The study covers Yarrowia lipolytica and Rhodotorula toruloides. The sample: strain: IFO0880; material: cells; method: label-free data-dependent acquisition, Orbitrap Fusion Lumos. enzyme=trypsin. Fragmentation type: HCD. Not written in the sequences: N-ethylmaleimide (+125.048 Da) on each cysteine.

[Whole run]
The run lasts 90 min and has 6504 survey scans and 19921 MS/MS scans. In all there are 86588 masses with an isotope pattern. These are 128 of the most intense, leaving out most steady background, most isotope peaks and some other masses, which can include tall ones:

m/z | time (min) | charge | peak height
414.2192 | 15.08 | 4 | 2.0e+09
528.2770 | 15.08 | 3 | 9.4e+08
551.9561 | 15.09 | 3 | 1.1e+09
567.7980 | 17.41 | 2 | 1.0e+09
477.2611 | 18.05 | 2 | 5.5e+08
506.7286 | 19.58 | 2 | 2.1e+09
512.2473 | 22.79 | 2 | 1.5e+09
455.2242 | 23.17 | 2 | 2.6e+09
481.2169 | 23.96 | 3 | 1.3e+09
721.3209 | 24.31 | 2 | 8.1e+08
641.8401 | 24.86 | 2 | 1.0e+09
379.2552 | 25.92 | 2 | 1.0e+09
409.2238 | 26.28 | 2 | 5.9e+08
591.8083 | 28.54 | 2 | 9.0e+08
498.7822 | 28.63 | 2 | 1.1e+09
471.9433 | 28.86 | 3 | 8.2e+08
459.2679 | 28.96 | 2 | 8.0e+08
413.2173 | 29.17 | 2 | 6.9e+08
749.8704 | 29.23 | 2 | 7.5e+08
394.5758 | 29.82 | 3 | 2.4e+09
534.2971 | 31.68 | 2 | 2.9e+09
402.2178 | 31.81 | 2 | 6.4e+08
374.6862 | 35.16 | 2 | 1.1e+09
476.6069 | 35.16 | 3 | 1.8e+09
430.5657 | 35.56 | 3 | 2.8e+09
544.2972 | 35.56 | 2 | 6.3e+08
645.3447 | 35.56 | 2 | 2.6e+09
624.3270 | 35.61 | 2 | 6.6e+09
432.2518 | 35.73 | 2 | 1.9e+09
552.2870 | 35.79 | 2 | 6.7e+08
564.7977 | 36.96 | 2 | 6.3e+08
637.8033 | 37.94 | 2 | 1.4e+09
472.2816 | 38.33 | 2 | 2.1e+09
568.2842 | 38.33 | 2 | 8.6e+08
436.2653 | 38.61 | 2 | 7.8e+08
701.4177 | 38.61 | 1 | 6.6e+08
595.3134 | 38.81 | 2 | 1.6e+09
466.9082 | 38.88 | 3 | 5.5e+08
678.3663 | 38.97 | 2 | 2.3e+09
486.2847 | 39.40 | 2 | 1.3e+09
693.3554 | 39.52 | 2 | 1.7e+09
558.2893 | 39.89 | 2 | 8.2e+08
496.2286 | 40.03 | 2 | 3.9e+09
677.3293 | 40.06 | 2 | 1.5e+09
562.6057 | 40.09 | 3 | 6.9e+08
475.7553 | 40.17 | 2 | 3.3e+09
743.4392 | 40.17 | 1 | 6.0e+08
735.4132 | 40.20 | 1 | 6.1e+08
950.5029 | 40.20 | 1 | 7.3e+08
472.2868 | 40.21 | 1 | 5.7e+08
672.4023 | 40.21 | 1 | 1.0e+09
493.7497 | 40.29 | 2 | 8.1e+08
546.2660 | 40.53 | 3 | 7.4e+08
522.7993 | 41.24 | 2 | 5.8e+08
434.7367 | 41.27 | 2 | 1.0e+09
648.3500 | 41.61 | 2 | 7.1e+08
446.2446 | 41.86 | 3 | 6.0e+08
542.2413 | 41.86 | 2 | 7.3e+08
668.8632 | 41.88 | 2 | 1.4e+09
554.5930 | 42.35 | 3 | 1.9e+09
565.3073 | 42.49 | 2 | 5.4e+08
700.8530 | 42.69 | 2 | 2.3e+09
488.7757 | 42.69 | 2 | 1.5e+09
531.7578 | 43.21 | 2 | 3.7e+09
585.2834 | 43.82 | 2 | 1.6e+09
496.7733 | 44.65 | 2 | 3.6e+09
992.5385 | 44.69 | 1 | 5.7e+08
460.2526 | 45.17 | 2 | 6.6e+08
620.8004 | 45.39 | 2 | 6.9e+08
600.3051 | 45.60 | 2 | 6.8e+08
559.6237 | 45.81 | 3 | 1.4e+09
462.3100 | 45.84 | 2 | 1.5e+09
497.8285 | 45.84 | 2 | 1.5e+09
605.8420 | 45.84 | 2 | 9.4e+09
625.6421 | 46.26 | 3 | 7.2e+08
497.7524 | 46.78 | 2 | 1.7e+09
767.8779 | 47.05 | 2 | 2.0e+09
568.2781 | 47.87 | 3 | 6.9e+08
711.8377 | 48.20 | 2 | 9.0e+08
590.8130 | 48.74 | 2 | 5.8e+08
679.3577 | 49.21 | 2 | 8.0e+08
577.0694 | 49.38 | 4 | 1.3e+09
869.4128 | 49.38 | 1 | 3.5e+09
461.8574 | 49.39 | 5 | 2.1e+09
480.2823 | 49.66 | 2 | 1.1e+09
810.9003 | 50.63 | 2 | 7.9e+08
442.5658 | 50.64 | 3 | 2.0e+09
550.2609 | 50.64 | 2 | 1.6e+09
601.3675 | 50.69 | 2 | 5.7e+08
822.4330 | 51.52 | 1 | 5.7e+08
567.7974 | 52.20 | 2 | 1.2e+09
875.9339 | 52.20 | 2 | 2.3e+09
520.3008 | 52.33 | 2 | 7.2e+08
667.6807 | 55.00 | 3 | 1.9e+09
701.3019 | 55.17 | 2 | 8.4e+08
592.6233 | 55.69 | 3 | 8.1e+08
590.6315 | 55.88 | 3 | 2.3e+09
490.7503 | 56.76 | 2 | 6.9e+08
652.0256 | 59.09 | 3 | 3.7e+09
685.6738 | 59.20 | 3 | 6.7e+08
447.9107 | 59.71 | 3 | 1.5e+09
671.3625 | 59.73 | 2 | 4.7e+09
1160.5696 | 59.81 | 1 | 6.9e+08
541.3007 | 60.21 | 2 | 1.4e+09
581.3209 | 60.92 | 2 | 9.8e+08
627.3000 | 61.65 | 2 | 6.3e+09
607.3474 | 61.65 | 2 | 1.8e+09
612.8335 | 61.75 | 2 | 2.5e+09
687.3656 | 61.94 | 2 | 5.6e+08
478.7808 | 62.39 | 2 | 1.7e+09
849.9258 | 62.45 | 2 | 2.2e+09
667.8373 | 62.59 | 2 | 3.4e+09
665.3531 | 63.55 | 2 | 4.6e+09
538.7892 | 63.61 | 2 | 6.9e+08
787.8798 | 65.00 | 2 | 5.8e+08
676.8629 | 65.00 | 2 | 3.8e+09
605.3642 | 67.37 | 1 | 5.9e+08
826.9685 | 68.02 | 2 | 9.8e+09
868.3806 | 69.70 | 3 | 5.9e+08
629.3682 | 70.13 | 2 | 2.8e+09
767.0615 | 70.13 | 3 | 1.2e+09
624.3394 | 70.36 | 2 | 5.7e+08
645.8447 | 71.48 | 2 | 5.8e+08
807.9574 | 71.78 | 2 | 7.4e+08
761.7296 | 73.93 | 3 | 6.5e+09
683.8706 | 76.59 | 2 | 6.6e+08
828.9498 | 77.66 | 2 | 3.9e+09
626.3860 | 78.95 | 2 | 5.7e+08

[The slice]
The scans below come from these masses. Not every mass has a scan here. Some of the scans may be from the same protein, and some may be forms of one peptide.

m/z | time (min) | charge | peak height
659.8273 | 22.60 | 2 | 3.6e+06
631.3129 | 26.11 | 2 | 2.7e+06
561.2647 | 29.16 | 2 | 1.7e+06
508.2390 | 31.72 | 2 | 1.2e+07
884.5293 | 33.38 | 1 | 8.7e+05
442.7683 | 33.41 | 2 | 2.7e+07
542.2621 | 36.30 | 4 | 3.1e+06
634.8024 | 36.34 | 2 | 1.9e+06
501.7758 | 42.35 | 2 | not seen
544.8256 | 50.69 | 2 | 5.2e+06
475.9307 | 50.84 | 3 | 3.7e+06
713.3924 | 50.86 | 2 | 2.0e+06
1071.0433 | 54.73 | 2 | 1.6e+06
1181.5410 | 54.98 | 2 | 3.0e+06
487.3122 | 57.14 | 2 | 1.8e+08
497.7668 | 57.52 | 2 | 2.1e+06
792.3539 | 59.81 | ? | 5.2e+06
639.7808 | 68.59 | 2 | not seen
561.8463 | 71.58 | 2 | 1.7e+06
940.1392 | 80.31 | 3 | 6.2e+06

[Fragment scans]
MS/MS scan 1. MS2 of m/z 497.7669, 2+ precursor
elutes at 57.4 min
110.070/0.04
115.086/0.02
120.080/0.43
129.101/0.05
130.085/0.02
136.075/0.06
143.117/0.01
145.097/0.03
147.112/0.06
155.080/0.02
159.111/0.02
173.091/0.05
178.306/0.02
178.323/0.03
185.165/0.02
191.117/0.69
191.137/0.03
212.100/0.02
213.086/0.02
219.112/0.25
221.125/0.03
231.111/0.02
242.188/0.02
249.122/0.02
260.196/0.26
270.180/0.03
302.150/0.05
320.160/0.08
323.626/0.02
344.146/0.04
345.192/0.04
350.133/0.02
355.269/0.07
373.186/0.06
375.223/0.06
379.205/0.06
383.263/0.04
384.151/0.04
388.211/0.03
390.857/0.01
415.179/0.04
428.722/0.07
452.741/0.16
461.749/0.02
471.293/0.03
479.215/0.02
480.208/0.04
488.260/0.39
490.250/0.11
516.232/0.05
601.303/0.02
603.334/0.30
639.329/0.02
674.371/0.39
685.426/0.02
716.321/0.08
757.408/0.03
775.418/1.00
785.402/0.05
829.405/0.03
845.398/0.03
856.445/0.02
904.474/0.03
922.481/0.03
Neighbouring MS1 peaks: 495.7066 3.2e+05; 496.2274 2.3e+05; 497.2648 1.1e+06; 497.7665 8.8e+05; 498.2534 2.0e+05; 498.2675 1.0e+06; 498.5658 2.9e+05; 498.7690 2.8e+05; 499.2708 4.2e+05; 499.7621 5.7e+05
Interpreted peaks:
m/z 120.08: imm. F
m/z 129.10: y1-H2O
m/z 130.09: y1-NH3
m/z 145.10: int. TA-CO
m/z 147.11: y1
m/z 155.08: int. TA-H2O
m/z 173.09: int. TA
m/z 191.12: a2
m/z 219.11: b2
m/z 231.11: int. FT-H2O
m/z 242.19: y2-H2O
m/z 249.12: int. FT
m/z 260.20: y2
m/z 302.15: b3-H2O
m/z 320.16: b3
m/z 344.15: int. LDD
m/z 373.19: b4-H2O
m/z 375.22: y3
m/z 379.21: y7-H2O^2
m/z 388.21: y7^2
m/z 415.18: int. ALDD
m/z 452.74: y8-H2O^2
m/z 461.75: y8^2
m/z 488.26: precursor-H2O^2
m/z 490.25: y4
m/z 601.30: b6-H2O
m/z 603.33: y5
m/z 674.37: y6
m/z 716.32: b7-H2O
m/z 757.41: y7-H2O
m/z 775.42: y7
m/z 829.41: b8-H2O
m/z 904.47: y8-H2O
m/z 922.48: y8
Best hit: AFTALDDLK selected as M+1
Confidence in the match: 99%
Other contenders: nothing close
Source protein: HOOK protein-domain containing protein (AAT19DRAFT_13852, A0A2T0A9Y9)

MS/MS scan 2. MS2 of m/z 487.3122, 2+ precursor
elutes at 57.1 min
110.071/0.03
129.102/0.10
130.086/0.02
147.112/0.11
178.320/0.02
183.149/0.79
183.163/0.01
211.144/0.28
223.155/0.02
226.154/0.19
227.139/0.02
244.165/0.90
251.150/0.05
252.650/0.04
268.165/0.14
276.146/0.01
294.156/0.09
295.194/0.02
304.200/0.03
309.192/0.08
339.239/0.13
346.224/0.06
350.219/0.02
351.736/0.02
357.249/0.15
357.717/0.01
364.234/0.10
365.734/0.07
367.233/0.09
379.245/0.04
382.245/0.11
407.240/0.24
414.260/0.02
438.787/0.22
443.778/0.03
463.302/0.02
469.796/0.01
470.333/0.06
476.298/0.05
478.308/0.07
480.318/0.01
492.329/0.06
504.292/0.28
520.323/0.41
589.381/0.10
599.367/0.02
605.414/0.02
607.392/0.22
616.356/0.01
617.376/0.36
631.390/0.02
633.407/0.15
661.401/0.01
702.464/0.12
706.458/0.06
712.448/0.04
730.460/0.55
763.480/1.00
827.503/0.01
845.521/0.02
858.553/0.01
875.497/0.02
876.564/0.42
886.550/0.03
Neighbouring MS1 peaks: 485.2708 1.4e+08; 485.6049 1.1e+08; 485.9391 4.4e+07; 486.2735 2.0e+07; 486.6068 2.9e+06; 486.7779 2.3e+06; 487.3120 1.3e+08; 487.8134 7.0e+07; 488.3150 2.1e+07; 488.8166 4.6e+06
Interpreted peaks: nothing assigned
Best hit: not identified

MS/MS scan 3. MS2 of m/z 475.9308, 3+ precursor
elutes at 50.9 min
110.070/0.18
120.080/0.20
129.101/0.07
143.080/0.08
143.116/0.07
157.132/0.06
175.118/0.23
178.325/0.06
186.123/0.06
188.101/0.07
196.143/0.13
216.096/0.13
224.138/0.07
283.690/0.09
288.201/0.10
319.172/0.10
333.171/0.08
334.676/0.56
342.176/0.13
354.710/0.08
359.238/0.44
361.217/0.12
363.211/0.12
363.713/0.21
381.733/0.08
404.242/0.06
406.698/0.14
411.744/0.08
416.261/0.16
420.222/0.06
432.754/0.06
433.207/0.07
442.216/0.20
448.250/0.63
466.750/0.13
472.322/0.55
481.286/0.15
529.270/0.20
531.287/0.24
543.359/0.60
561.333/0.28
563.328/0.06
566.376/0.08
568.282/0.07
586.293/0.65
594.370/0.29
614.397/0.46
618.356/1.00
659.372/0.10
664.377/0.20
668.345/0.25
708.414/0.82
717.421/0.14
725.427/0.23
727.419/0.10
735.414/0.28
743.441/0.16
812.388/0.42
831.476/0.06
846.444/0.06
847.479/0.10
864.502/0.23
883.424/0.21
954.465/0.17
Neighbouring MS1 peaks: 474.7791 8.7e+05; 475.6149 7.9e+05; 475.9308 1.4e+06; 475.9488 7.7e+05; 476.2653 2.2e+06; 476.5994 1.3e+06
Interpreted peaks:
m/z 143.08: int. AA
m/z 175.12: y1
m/z 288.20: y2
m/z 333.17: b7-H2O^2
m/z 342.18: b7^2
m/z 359.24: y3
m/z 363.71: y7-NH3^2
m/z 406.70: b8^2
m/z 411.74: y8-H2O^2
m/z 433.21: b9-H2O^2
m/z 442.22: b9^2
m/z 472.32: y4
m/z 529.27: b5
m/z 543.36: y5
m/z 568.28: b6-H2O
m/z 586.29: b6
m/z 614.40: y6
m/z 725.43: y7-H2O
m/z 743.44: y7
m/z 812.39: b8
m/z 883.42: b9
m/z 954.47: b10
Best hit: SRLGDGPEAALALR
Confidence in the match: 99%
Other contenders: nothing close
Source protein: HOOK protein-domain containing protein (AAT19DRAFT_13852, A0A2T0A9Y9)
Apparently also in the isolation window: GVRPAINVGLSVSR (3+, m/z 475.61): y3 361.22, y4 448.25, b5 481.29, y5 561.33, b6 594.37, y6 618.36, b7 708.41, y7 717.42, b9 864.50

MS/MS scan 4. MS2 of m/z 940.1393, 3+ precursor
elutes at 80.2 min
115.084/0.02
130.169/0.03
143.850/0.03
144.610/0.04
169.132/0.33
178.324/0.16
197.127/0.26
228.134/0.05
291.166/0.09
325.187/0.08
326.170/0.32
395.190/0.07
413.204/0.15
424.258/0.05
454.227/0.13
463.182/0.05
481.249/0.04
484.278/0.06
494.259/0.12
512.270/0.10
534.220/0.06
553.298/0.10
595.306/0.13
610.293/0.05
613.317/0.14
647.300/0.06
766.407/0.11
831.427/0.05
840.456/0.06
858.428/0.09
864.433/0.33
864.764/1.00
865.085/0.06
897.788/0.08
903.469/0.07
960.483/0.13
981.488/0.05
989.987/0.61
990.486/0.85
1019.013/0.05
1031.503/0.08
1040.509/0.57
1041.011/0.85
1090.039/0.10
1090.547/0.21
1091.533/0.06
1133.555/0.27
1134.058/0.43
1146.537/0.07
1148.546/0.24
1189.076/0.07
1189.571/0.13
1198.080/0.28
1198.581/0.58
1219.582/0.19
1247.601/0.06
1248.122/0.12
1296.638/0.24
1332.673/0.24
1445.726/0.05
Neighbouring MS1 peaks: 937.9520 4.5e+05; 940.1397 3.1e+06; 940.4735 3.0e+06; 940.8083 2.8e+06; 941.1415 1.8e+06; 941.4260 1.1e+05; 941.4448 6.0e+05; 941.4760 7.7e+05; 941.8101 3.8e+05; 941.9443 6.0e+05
Interpreted peaks:
m/z 228.13: b3
m/z 291.17: y3
m/z 325.19: b4
m/z 326.17: int. PVE
m/z 413.20: int. PVES
m/z 424.26: b5
m/z 454.23: y4
m/z 463.18: int. PSYD
m/z 512.27: int. PVESV
m/z 534.22: int. PSYDA
m/z 553.30: b6
m/z 610.29: y13^2
m/z 613.32: int. PVESVT
m/z 647.30: int. PSYDAI
m/z 766.41: y8
m/z 840.46: b9
m/z 864.43: y26^3
m/z 864.76: y26^3 13C
m/z 903.47: y9
m/z 960.48: y10
m/z 981.49: y20-NH3^2
m/z 989.99: y20^2
m/z 990.49: y20^2 13C
m/z 1031.50: y21-H2O^2
m/z 1040.51: y21^2
m/z 1041.01: y21^2 13C
m/z 1090.04: y22^2
m/z 1090.55: y22^2 13C
m/z 1091.53: y11
m/z 1133.56: b24^2
m/z 1134.06: b24^2 13C
m/z 1148.55: y12
m/z 1189.08: y24-H2O^2
m/z 1189.57: y24-NH3^2
m/z 1198.08: y24^2
m/z 1198.58: y24^2 13C
m/z 1219.58: y13
m/z 1247.60: y25^2
m/z 1332.67: y14
Best hit: AGVPVESVTPSYDAILAGMGHGGVVYSGK
Confidence in the match: 99%
Other contenders: nothing close
Source protein: U3 small nucleolar RNA-associated protein 15 (Rt10032_c07g3250, A0A511KFS0)

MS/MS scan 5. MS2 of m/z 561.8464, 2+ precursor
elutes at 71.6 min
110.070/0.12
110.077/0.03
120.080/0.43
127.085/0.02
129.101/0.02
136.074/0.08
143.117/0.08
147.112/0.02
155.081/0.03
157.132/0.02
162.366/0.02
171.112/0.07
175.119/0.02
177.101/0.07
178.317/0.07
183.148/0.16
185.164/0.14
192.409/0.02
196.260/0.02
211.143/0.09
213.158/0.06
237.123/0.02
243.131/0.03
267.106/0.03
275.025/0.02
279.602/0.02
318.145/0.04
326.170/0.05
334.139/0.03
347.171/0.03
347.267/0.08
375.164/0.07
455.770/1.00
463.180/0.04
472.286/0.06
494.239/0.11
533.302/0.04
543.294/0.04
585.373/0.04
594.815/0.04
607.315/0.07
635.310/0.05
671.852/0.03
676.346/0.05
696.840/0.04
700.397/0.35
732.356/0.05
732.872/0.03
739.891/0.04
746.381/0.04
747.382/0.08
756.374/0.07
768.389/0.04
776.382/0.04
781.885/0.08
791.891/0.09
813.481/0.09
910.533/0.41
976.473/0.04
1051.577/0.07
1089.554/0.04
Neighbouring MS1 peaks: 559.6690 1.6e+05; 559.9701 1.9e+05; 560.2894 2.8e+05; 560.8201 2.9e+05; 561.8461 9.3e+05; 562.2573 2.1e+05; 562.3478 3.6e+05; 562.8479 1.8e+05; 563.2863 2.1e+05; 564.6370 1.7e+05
Interpreted peaks:
m/z 175.12: y1
m/z 183.15: int. PI-CO
m/z 185.16: a2
m/z 211.14: int. PI
m/z 213.16: b2
m/z 326.17: int. PID
m/z 455.77: y8^2
m/z 472.29: y4
m/z 585.37: y5
m/z 700.40: y6
m/z 813.48: y7
m/z 910.53: y8
Best hit: LVPIDLTVPR
Confidence in the match: 99%
Other contenders: nothing close
Source protein: 3-beta hydroxysteroid dehydrogenase/isomerase family-domain containing protein (AAT19DRAFT_8835, A0A2T0AIC1)

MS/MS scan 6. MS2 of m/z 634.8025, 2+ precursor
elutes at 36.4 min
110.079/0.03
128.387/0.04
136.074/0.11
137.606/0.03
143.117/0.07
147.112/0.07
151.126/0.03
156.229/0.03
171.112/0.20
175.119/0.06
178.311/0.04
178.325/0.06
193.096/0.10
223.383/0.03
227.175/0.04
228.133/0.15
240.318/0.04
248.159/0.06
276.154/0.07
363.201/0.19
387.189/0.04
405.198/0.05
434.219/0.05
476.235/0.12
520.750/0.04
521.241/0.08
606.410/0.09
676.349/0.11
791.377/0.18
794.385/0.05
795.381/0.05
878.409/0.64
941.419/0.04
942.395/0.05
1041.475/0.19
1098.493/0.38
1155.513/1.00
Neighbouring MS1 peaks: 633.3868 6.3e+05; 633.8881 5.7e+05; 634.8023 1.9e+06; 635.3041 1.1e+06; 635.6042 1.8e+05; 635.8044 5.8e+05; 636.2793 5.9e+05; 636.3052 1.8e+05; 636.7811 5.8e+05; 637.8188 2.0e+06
Interpreted peaks:
m/z 136.07: imm. Y
m/z 143.12: a2
m/z 147.11: y1
m/z 171.11: b2
m/z 228.13: b3
m/z 276.15: y2
m/z 387.19: y3-H2O
m/z 405.20: y3
m/z 476.24: y4
m/z 521.24: y9^2
m/z 676.35: y6
m/z 791.38: y7
m/z 878.41: y8
m/z 1041.48: y9
m/z 1098.49: y10
m/z 1155.51: y11
Best hit: IGGYSDSLAEEK
Confidence in the match: 99%
Other contenders: nothing close
Source protein: ATP-dependent DNA helicase CHL1 (AAT19DRAFT_11514, A0A2S9ZX05)

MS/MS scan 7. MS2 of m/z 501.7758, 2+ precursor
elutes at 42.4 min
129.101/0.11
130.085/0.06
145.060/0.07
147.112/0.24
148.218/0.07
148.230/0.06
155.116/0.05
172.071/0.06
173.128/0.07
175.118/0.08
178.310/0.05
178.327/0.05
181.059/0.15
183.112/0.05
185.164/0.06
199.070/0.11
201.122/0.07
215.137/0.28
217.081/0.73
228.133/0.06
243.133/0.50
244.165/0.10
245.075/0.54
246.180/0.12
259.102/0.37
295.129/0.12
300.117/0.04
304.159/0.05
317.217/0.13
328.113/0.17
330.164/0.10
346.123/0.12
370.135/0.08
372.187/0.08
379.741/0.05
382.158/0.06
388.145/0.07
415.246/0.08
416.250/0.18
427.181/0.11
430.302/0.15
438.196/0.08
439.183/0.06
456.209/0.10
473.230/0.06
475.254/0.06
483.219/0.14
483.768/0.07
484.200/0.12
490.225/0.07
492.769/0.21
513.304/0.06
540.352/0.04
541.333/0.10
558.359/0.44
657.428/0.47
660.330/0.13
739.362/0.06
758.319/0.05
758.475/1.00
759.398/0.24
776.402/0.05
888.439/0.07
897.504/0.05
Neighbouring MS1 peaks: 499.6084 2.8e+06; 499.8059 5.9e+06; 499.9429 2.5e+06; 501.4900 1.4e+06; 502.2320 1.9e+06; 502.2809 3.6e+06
Interpreted peaks:
m/z 129.10: y1-H2O
m/z 130.09: y1-NH3
m/z 147.11: y1
m/z 173.13: int. TV-CO
m/z 183.11: int. TV-H2O
m/z 201.12: int. TV
m/z 217.08: a2
m/z 228.13: int. VQ
m/z 245.08: b2
m/z 246.18: y2
m/z 317.22: y3
m/z 328.11: b3-H2O
m/z 330.16: int. ETV
m/z 346.12: b3
m/z 379.74: y7^2
m/z 427.18: b4-H2O
m/z 430.30: y4
m/z 492.77: precursor-H2O^2
m/z 541.33: y5-NH3
m/z 558.36: y5
m/z 657.43: y6
m/z 739.36: b7-H2O
m/z 758.48: y7
Best hit: DETVQLAVK
Confidence in the match: 99%
Other contenders: nothing close
Source protein: 20S proteasome subunit alpha 4 (Rt10032_c17g5890, A0A511KNB1)

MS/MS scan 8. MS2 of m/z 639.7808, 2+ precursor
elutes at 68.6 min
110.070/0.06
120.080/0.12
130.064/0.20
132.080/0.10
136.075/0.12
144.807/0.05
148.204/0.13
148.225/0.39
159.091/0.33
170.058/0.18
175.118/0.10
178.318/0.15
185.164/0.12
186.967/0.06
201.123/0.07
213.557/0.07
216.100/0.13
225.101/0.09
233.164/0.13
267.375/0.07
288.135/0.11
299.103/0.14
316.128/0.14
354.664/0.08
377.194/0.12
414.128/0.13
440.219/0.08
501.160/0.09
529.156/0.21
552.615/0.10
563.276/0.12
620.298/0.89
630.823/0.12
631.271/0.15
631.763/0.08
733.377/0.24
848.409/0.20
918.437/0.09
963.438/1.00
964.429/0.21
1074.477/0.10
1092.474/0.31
Interpreted peaks:
m/z 159.09: imm. W
m/z 175.12: y1
m/z 288.14: a2
m/z 316.13: b2
m/z 377.19: y3
m/z 563.28: y4
m/z 620.30: y5
m/z 631.27: precursor-NH3^2
m/z 733.38: y6
m/z 848.41: y7
m/z 963.44: y8
m/z 1074.48: y9-H2O
m/z 1092.47: y9
Best hit: WEDDIGWMAR
Confidence in the match: 99%
Other contenders: nothing close
Source protein: BY PROTMAP: gi|472587294|gb|EMS24793.1| Sec1 family protein [Rhodosporidium toruloides NP11] gi|647401221|emb|CDR47304.1| RHTO0S14e01970g1_1 [Rhodosporidium toruloides] (FGENESH: predicted gene_2.581, A0A0K3CEC5)

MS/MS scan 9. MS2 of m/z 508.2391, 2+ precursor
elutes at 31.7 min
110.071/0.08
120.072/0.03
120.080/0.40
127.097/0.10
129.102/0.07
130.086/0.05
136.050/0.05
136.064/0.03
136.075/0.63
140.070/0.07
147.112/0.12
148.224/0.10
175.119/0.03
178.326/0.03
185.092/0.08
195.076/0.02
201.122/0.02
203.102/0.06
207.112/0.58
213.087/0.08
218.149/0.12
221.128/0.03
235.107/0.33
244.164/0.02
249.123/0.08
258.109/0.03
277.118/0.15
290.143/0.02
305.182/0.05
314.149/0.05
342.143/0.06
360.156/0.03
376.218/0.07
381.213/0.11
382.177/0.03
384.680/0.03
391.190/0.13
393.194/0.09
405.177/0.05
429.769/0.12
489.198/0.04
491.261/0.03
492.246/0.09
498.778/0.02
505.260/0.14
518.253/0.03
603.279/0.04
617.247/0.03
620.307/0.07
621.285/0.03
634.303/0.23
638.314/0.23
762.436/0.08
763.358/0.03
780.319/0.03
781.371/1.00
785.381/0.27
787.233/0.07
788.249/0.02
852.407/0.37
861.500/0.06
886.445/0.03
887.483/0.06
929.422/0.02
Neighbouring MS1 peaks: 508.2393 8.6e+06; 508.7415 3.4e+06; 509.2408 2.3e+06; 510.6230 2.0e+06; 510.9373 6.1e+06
Interpreted peaks:
m/z 120.08: imm. F
m/z 129.10: y1-H2O
m/z 130.09: y1-NH3
m/z 136.08: imm. Y
m/z 147.11: y1
m/z 201.12: y2-NH3
m/z 207.11: a2
m/z 218.15: y2
m/z 235.11: b2
m/z 249.12: int. FE-CO
m/z 277.12: int. FE
m/z 305.18: y3
m/z 376.22: y4
m/z 382.18: b3
m/z 391.19: y7^2
m/z 505.26: y5
m/z 634.30: y6
m/z 763.36: y7-H2O
m/z 780.32: b7-H2O
m/z 781.37: y7
m/z 852.41: y8
Best hit: YAFEEASAK
Confidence in the match: 99%
Other contenders: nothing close
Source protein: a variant or close relative of N-acetyl-D-glucosamine kinase (Rt10032_c15g5461, A0A511KPJ0)

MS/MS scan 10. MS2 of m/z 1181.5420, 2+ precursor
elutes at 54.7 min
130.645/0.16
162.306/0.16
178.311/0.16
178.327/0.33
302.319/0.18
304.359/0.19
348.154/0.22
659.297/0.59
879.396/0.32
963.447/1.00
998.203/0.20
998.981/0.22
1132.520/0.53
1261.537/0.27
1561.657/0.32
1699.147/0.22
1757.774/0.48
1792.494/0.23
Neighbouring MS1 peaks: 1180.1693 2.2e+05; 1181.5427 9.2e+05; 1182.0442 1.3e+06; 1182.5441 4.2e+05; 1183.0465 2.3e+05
Interpreted peaks:
m/z 348.15: b3-H2O
m/z 659.30: y5
m/z 879.40: y15^2
m/z 963.45: y17^2
m/z 998.98: y18^2
m/z 1132.52: y9
m/z 1261.54: y10
m/z 1561.66: y13
m/z 1757.77: y15
Best hit: TYTAPAPVANDEPQFTPEEER
Confidence in the match: 90%
Other contenders: nothing close
Source protein: IPT/TIG domain-containing protein (FGENESH: predicted gene_11.227, A0A0K3CN29)

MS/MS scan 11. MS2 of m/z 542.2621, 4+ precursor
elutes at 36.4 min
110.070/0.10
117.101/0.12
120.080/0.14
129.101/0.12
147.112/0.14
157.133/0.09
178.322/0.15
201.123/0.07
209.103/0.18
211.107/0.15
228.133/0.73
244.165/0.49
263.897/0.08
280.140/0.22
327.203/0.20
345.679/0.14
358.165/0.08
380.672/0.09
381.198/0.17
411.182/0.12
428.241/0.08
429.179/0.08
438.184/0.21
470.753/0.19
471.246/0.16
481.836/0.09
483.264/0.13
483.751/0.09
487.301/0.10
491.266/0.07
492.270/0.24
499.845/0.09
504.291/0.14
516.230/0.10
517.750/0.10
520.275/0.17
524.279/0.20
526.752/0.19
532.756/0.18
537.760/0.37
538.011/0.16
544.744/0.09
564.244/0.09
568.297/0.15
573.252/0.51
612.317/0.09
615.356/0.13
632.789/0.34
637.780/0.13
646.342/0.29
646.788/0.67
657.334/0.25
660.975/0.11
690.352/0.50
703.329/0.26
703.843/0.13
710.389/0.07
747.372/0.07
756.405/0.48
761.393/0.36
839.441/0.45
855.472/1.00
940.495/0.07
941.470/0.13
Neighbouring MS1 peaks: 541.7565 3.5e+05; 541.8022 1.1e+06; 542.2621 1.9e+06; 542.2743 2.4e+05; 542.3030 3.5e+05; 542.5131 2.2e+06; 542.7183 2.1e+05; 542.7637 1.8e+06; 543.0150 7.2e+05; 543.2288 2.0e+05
Interpreted peaks:
m/z 110.07: imm. H
m/z 120.08: imm. F
m/z 129.10: y1-H2O
m/z 147.11: y1
m/z 345.68: y6^2
m/z 380.67: b6^2
m/z 381.20: y7^2
m/z 429.18: b7-H2O^2
m/z 438.18: b7^2
m/z 504.29: y4
m/z 516.23: b9^2
m/z 537.76: precursor-H2O^4
m/z 538.01: precursor-NH3^4
m/z 544.74: b10^2
m/z 564.24: b11-H2O^2
m/z 568.30: y11^2
m/z 573.25: b11^2
m/z 637.78: b12-H2O^2
m/z 646.34: y13^2
m/z 646.79: b12^2
m/z 690.35: y6
m/z 703.33: b13^2
m/z 747.37: y15^2
m/z 761.39: y7
Best hit: TYRDHSDGVGGFLAGESNRK
Confidence in the match: 99%
Other contenders: nothing close
Source protein: N-acetyl-D-glucosamine kinase (Rt10032_c15g5461, A0A511KPJ0)
Apparently also in the isolation window: VQVVHFEPK (2+, m/z 541.80): b2 228.13, y2 244.17, b3 327.20, y4 520.28, y5 657.33, y6 756.41, b7 839.44, y7 855.47

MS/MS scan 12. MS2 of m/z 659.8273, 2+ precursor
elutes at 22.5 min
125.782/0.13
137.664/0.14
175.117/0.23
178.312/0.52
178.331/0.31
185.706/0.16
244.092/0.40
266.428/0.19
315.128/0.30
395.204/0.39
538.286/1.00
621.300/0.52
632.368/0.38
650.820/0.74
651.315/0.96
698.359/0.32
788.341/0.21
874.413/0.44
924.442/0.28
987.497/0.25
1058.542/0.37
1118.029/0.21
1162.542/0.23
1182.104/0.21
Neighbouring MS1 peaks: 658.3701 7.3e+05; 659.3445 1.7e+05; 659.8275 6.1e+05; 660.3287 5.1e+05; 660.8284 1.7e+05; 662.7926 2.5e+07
Interpreted peaks:
m/z 175.12: y1
m/z 244.09: b2
m/z 315.13: b3
m/z 395.20: y3
m/z 538.29: y9^2
m/z 621.30: y5
m/z 650.82: precursor-H2O^2
m/z 651.32: precursor-NH3^2
m/z 698.36: b6
m/z 874.41: y7-NH3
m/z 924.44: b8
m/z 987.50: y8-NH3
m/z 1058.54: y9-NH3
Best hit: NEALNRPEYGR
Confidence in the match: 85%
Other contenders: nothing close
Source protein: BY PROTMAP: gi|647395577|emb|CDR37101.1| RHTO0S02e10792g1_1 [Rhodosporidium toruloides] (FGENESH: predicted gene_1.112, A0A0K3CAT2)

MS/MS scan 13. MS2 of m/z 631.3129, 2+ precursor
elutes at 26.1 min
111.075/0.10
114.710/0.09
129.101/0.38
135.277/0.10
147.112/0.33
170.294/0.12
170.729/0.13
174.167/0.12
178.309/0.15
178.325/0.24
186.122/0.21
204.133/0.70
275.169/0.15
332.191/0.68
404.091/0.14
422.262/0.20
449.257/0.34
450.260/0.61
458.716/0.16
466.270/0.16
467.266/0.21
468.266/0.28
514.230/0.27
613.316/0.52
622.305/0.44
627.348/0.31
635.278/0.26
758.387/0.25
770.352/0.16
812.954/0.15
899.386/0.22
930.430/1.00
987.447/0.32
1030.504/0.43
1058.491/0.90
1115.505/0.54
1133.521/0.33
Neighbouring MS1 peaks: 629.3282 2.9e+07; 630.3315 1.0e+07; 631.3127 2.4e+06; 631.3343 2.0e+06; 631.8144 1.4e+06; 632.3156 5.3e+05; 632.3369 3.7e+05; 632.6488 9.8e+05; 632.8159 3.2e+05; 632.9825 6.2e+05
Interpreted peaks:
m/z 129.10: y1-H2O
m/z 147.11: y1
m/z 186.12: y2-H2O
m/z 204.13: y2
m/z 275.17: y3
m/z 332.19: y4
m/z 622.31: precursor-H2O^2
m/z 627.35: b5
m/z 635.28: y7
m/z 758.39: b6
m/z 930.43: b8
m/z 987.45: b9
m/z 1058.49: b10
m/z 1115.51: b11
Best hit: VRELEMGDGAGK
Confidence in the match: 99%
Other contenders: nothing close
Source protein: HOOK protein-domain containing protein (AAT19DRAFT_13852, A0A2T0A9Y9)

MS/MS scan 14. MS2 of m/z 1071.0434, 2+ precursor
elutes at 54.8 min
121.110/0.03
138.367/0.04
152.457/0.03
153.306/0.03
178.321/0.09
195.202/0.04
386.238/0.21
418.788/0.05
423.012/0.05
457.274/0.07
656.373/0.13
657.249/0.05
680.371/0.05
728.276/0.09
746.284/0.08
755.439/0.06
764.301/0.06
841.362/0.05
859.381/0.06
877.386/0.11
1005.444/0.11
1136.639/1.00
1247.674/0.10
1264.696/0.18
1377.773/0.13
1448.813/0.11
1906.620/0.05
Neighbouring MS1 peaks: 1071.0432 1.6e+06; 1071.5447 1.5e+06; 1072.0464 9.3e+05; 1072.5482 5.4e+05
Interpreted peaks:
m/z 386.24: y4
m/z 457.27: y5
m/z 656.37: y8
m/z 746.28: b9-H2O
m/z 755.44: y9
m/z 764.30: b9
m/z 859.38: b10-H2O
m/z 877.39: b10
m/z 1005.44: b11
m/z 1136.64: y13
m/z 1247.67: y14-NH3
m/z 1264.70: y14
m/z 1377.77: y15
m/z 1448.81: y16
Best hit: SDGSTSSAALQPNGLVGAAAPAAK
Confidence in the match: 90%
Other contenders: nothing close
Source protein: IPT/TIG domain-containing protein (FGENESH: predicted gene_11.227, A0A0K3CN29)

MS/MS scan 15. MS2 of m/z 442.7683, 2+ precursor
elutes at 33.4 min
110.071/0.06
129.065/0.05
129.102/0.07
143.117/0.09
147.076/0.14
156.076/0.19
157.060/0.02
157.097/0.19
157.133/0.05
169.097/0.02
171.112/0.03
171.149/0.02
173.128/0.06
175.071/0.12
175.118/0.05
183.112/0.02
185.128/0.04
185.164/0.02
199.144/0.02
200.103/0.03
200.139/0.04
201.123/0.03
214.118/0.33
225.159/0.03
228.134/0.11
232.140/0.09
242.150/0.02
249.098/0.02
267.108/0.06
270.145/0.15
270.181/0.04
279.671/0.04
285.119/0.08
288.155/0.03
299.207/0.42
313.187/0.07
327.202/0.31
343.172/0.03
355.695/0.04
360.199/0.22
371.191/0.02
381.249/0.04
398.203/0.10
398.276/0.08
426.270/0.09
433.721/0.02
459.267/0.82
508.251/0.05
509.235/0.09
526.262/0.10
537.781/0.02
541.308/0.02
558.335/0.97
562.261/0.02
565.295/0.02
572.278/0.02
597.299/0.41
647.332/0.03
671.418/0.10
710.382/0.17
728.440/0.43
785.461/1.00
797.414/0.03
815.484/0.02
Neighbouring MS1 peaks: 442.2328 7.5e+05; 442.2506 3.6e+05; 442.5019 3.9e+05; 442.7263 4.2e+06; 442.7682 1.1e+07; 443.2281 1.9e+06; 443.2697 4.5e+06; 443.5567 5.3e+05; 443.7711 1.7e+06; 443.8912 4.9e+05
Interpreted peaks:
m/z 129.10: a2
m/z 143.12: int. GL-CO
m/z 157.10: b2
m/z 171.11: int. GL
m/z 171.15: int. VV-CO
m/z 175.12: y1
m/z 199.14: int. VV
m/z 200.14: int. VQ-CO
m/z 214.12: b3
m/z 228.13: int. VQ
m/z 232.14: y2
m/z 270.18: int. GLV
m/z 279.67: y5^2
m/z 299.21: a4
m/z 327.20: b4
m/z 343.17: y3-NH3
m/z 360.20: y3
m/z 398.28: a5
m/z 426.27: b5
m/z 459.27: y4
m/z 541.31: y5-NH3
m/z 558.34: y5
m/z 671.42: y6
m/z 728.44: y7
m/z 785.46: y8
Best hit: VGGLVVQGR
Confidence in the match: 99%
Other contenders: nothing close
Source protein: Glycosyl transferase (FGENESH: predicted gene_5.516, A0A0K3CF00)

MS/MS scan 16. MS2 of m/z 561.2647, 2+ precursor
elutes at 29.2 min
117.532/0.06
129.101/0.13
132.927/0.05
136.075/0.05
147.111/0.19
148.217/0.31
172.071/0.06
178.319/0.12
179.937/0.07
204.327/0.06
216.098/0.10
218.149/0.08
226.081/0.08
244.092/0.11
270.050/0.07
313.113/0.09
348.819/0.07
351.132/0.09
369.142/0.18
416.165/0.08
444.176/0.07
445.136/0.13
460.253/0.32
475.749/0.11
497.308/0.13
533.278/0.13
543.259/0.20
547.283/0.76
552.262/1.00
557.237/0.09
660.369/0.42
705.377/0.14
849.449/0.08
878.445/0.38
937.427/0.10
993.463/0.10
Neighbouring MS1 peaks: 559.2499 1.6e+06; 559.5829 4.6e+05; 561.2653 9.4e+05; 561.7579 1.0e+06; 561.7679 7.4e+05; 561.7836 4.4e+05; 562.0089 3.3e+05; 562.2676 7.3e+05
Interpreted peaks:
m/z 216.10: a2
m/z 226.08: b2-H2O
m/z 244.09: b2
m/z 313.11: b3-H2O
m/z 445.14: b4-NH3
m/z 460.25: y4
m/z 547.28: y5
m/z 552.26: precursor-H2O^2
m/z 557.24: b5-H2O
m/z 660.37: y6
m/z 878.45: y8
m/z 993.46: y9
Best hit: QDSMISPTSR
Confidence in the match: 95%
Other contenders: nothing close
Source protein: BY PROTMAP: gi|647395577|emb|CDR37101.1| RHTO0S02e10792g1_1 [Rhodosporidium toruloides] (FGENESH: predicted gene_1.112, A0A0K3CAT2)

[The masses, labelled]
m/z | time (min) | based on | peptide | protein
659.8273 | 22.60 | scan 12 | NEALNRPEYGR | BY PROTMAP: gi|647395577|emb|CDR37101.1| RHTO0S02e10792g1_1 [Rhodosporidium toruloides] (A0A0K3CAT2)
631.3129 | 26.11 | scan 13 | VRELEMGDGAGK | HOOK protein-domain containing protein (A0A2T0A9Y9)
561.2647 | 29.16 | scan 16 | QDSMISPTSR | BY PROTMAP: gi|647395577|emb|CDR37101.1| RHTO0S02e10792g1_1 [Rhodosporidium toruloides] (A0A0K3CAT2)
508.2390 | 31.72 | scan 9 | YAFEEASAK | a variant or close relative of N-acetyl-D-glucosamine kinase (A0A511KPJ0)
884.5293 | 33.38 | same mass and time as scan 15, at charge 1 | VGGLVVQGR | Glycosyl transferase (A0A0K3CF00)
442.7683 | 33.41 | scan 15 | VGGLVVQGR | Glycosyl transferase (A0A0K3CF00)
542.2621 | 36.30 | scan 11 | TYRDHSDGVGGFLAGESNRK | N-acetyl-D-glucosamine kinase (A0A511KPJ0)
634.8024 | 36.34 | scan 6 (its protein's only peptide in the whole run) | IGGYSDSLAEEK | ATP-dependent DNA helicase CHL1 (A0A2S9ZX05) (rests on one peptide)
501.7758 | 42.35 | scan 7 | DETVQLAVK | 20S proteasome subunit alpha 4 (A0A511KNB1)
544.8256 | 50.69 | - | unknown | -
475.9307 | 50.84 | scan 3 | SRLGDGPEAALALR | HOOK protein-domain containing protein (A0A2T0A9Y9)
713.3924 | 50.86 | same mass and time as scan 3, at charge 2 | SRLGDGPEAALALR | HOOK protein-domain containing protein (A0A2T0A9Y9)
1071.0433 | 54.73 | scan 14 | SDGSTSSAALQPNGLVGAAAPAAK | IPT/TIG domain-containing protein (A0A0K3CN29)
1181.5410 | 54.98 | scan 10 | TYTAPAPVANDEPQFTPEEER | IPT/TIG domain-containing protein (A0A0K3CN29)
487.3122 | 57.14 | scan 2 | unknown | -
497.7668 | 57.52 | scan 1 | AFTALDDLK selected as M+1 | HOOK protein-domain containing protein (A0A2T0A9Y9)
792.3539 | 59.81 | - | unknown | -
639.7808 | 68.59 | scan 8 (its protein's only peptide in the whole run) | WEDDIGWMAR | BY PROTMAP: gi|472587294|gb|EMS24793.1| Sec1 family protein [Rhodosporidium toruloides NP11] gi|647401221|emb|CDR47304.1| RHTO0S14e01970g1_1 [Rhodosporidium toruloides] (A0A0K3CEC5) (rests on one peptide)
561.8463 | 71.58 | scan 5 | LVPIDLTVPR | 3-beta hydroxysteroid dehydrogenase/isomerase family-domain containing protein (A0A2T0AIC1)
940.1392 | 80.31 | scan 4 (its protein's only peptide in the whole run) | AGVPVESVTPSYDAILAGMGHGGVVYSGK | U3 small nucleolar RNA-associated protein 15 (A0A511KFS0) (rests on one peptide)

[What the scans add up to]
- Scans 1, 3 and 13: 3 peptides of HOOK protein-domain containing protein (AAT19DRAFT_13852, A0A2T0A9Y9). These scans cover residues 46-54, 444-455 and 564-577 of its 853 residues.
- Scans 9 and 11: 2 peptides of N-acetyl-D-glucosamine kinase (Rt10032_c15g5461, A0A511KPJ0) or of its close relatives.
- Scans 10 and 14: 2 peptides of IPT/TIG domain-containing protein (FGENESH: predicted gene_11.227, A0A0K3CN29). These scans cover residues 319-342 and 542-562 of its 1663 residues.
- Scans 12 and 16: 2 peptides of BY PROTMAP: gi|647395577|emb|CDR37101.1| RHTO0S02e10792g1_1 [Rhodosporidium toruloides] (FGENESH: predicted gene_1.112, A0A0K3CAT2). These scans cover residues 289-299 and 760-769 of its 1586 residues.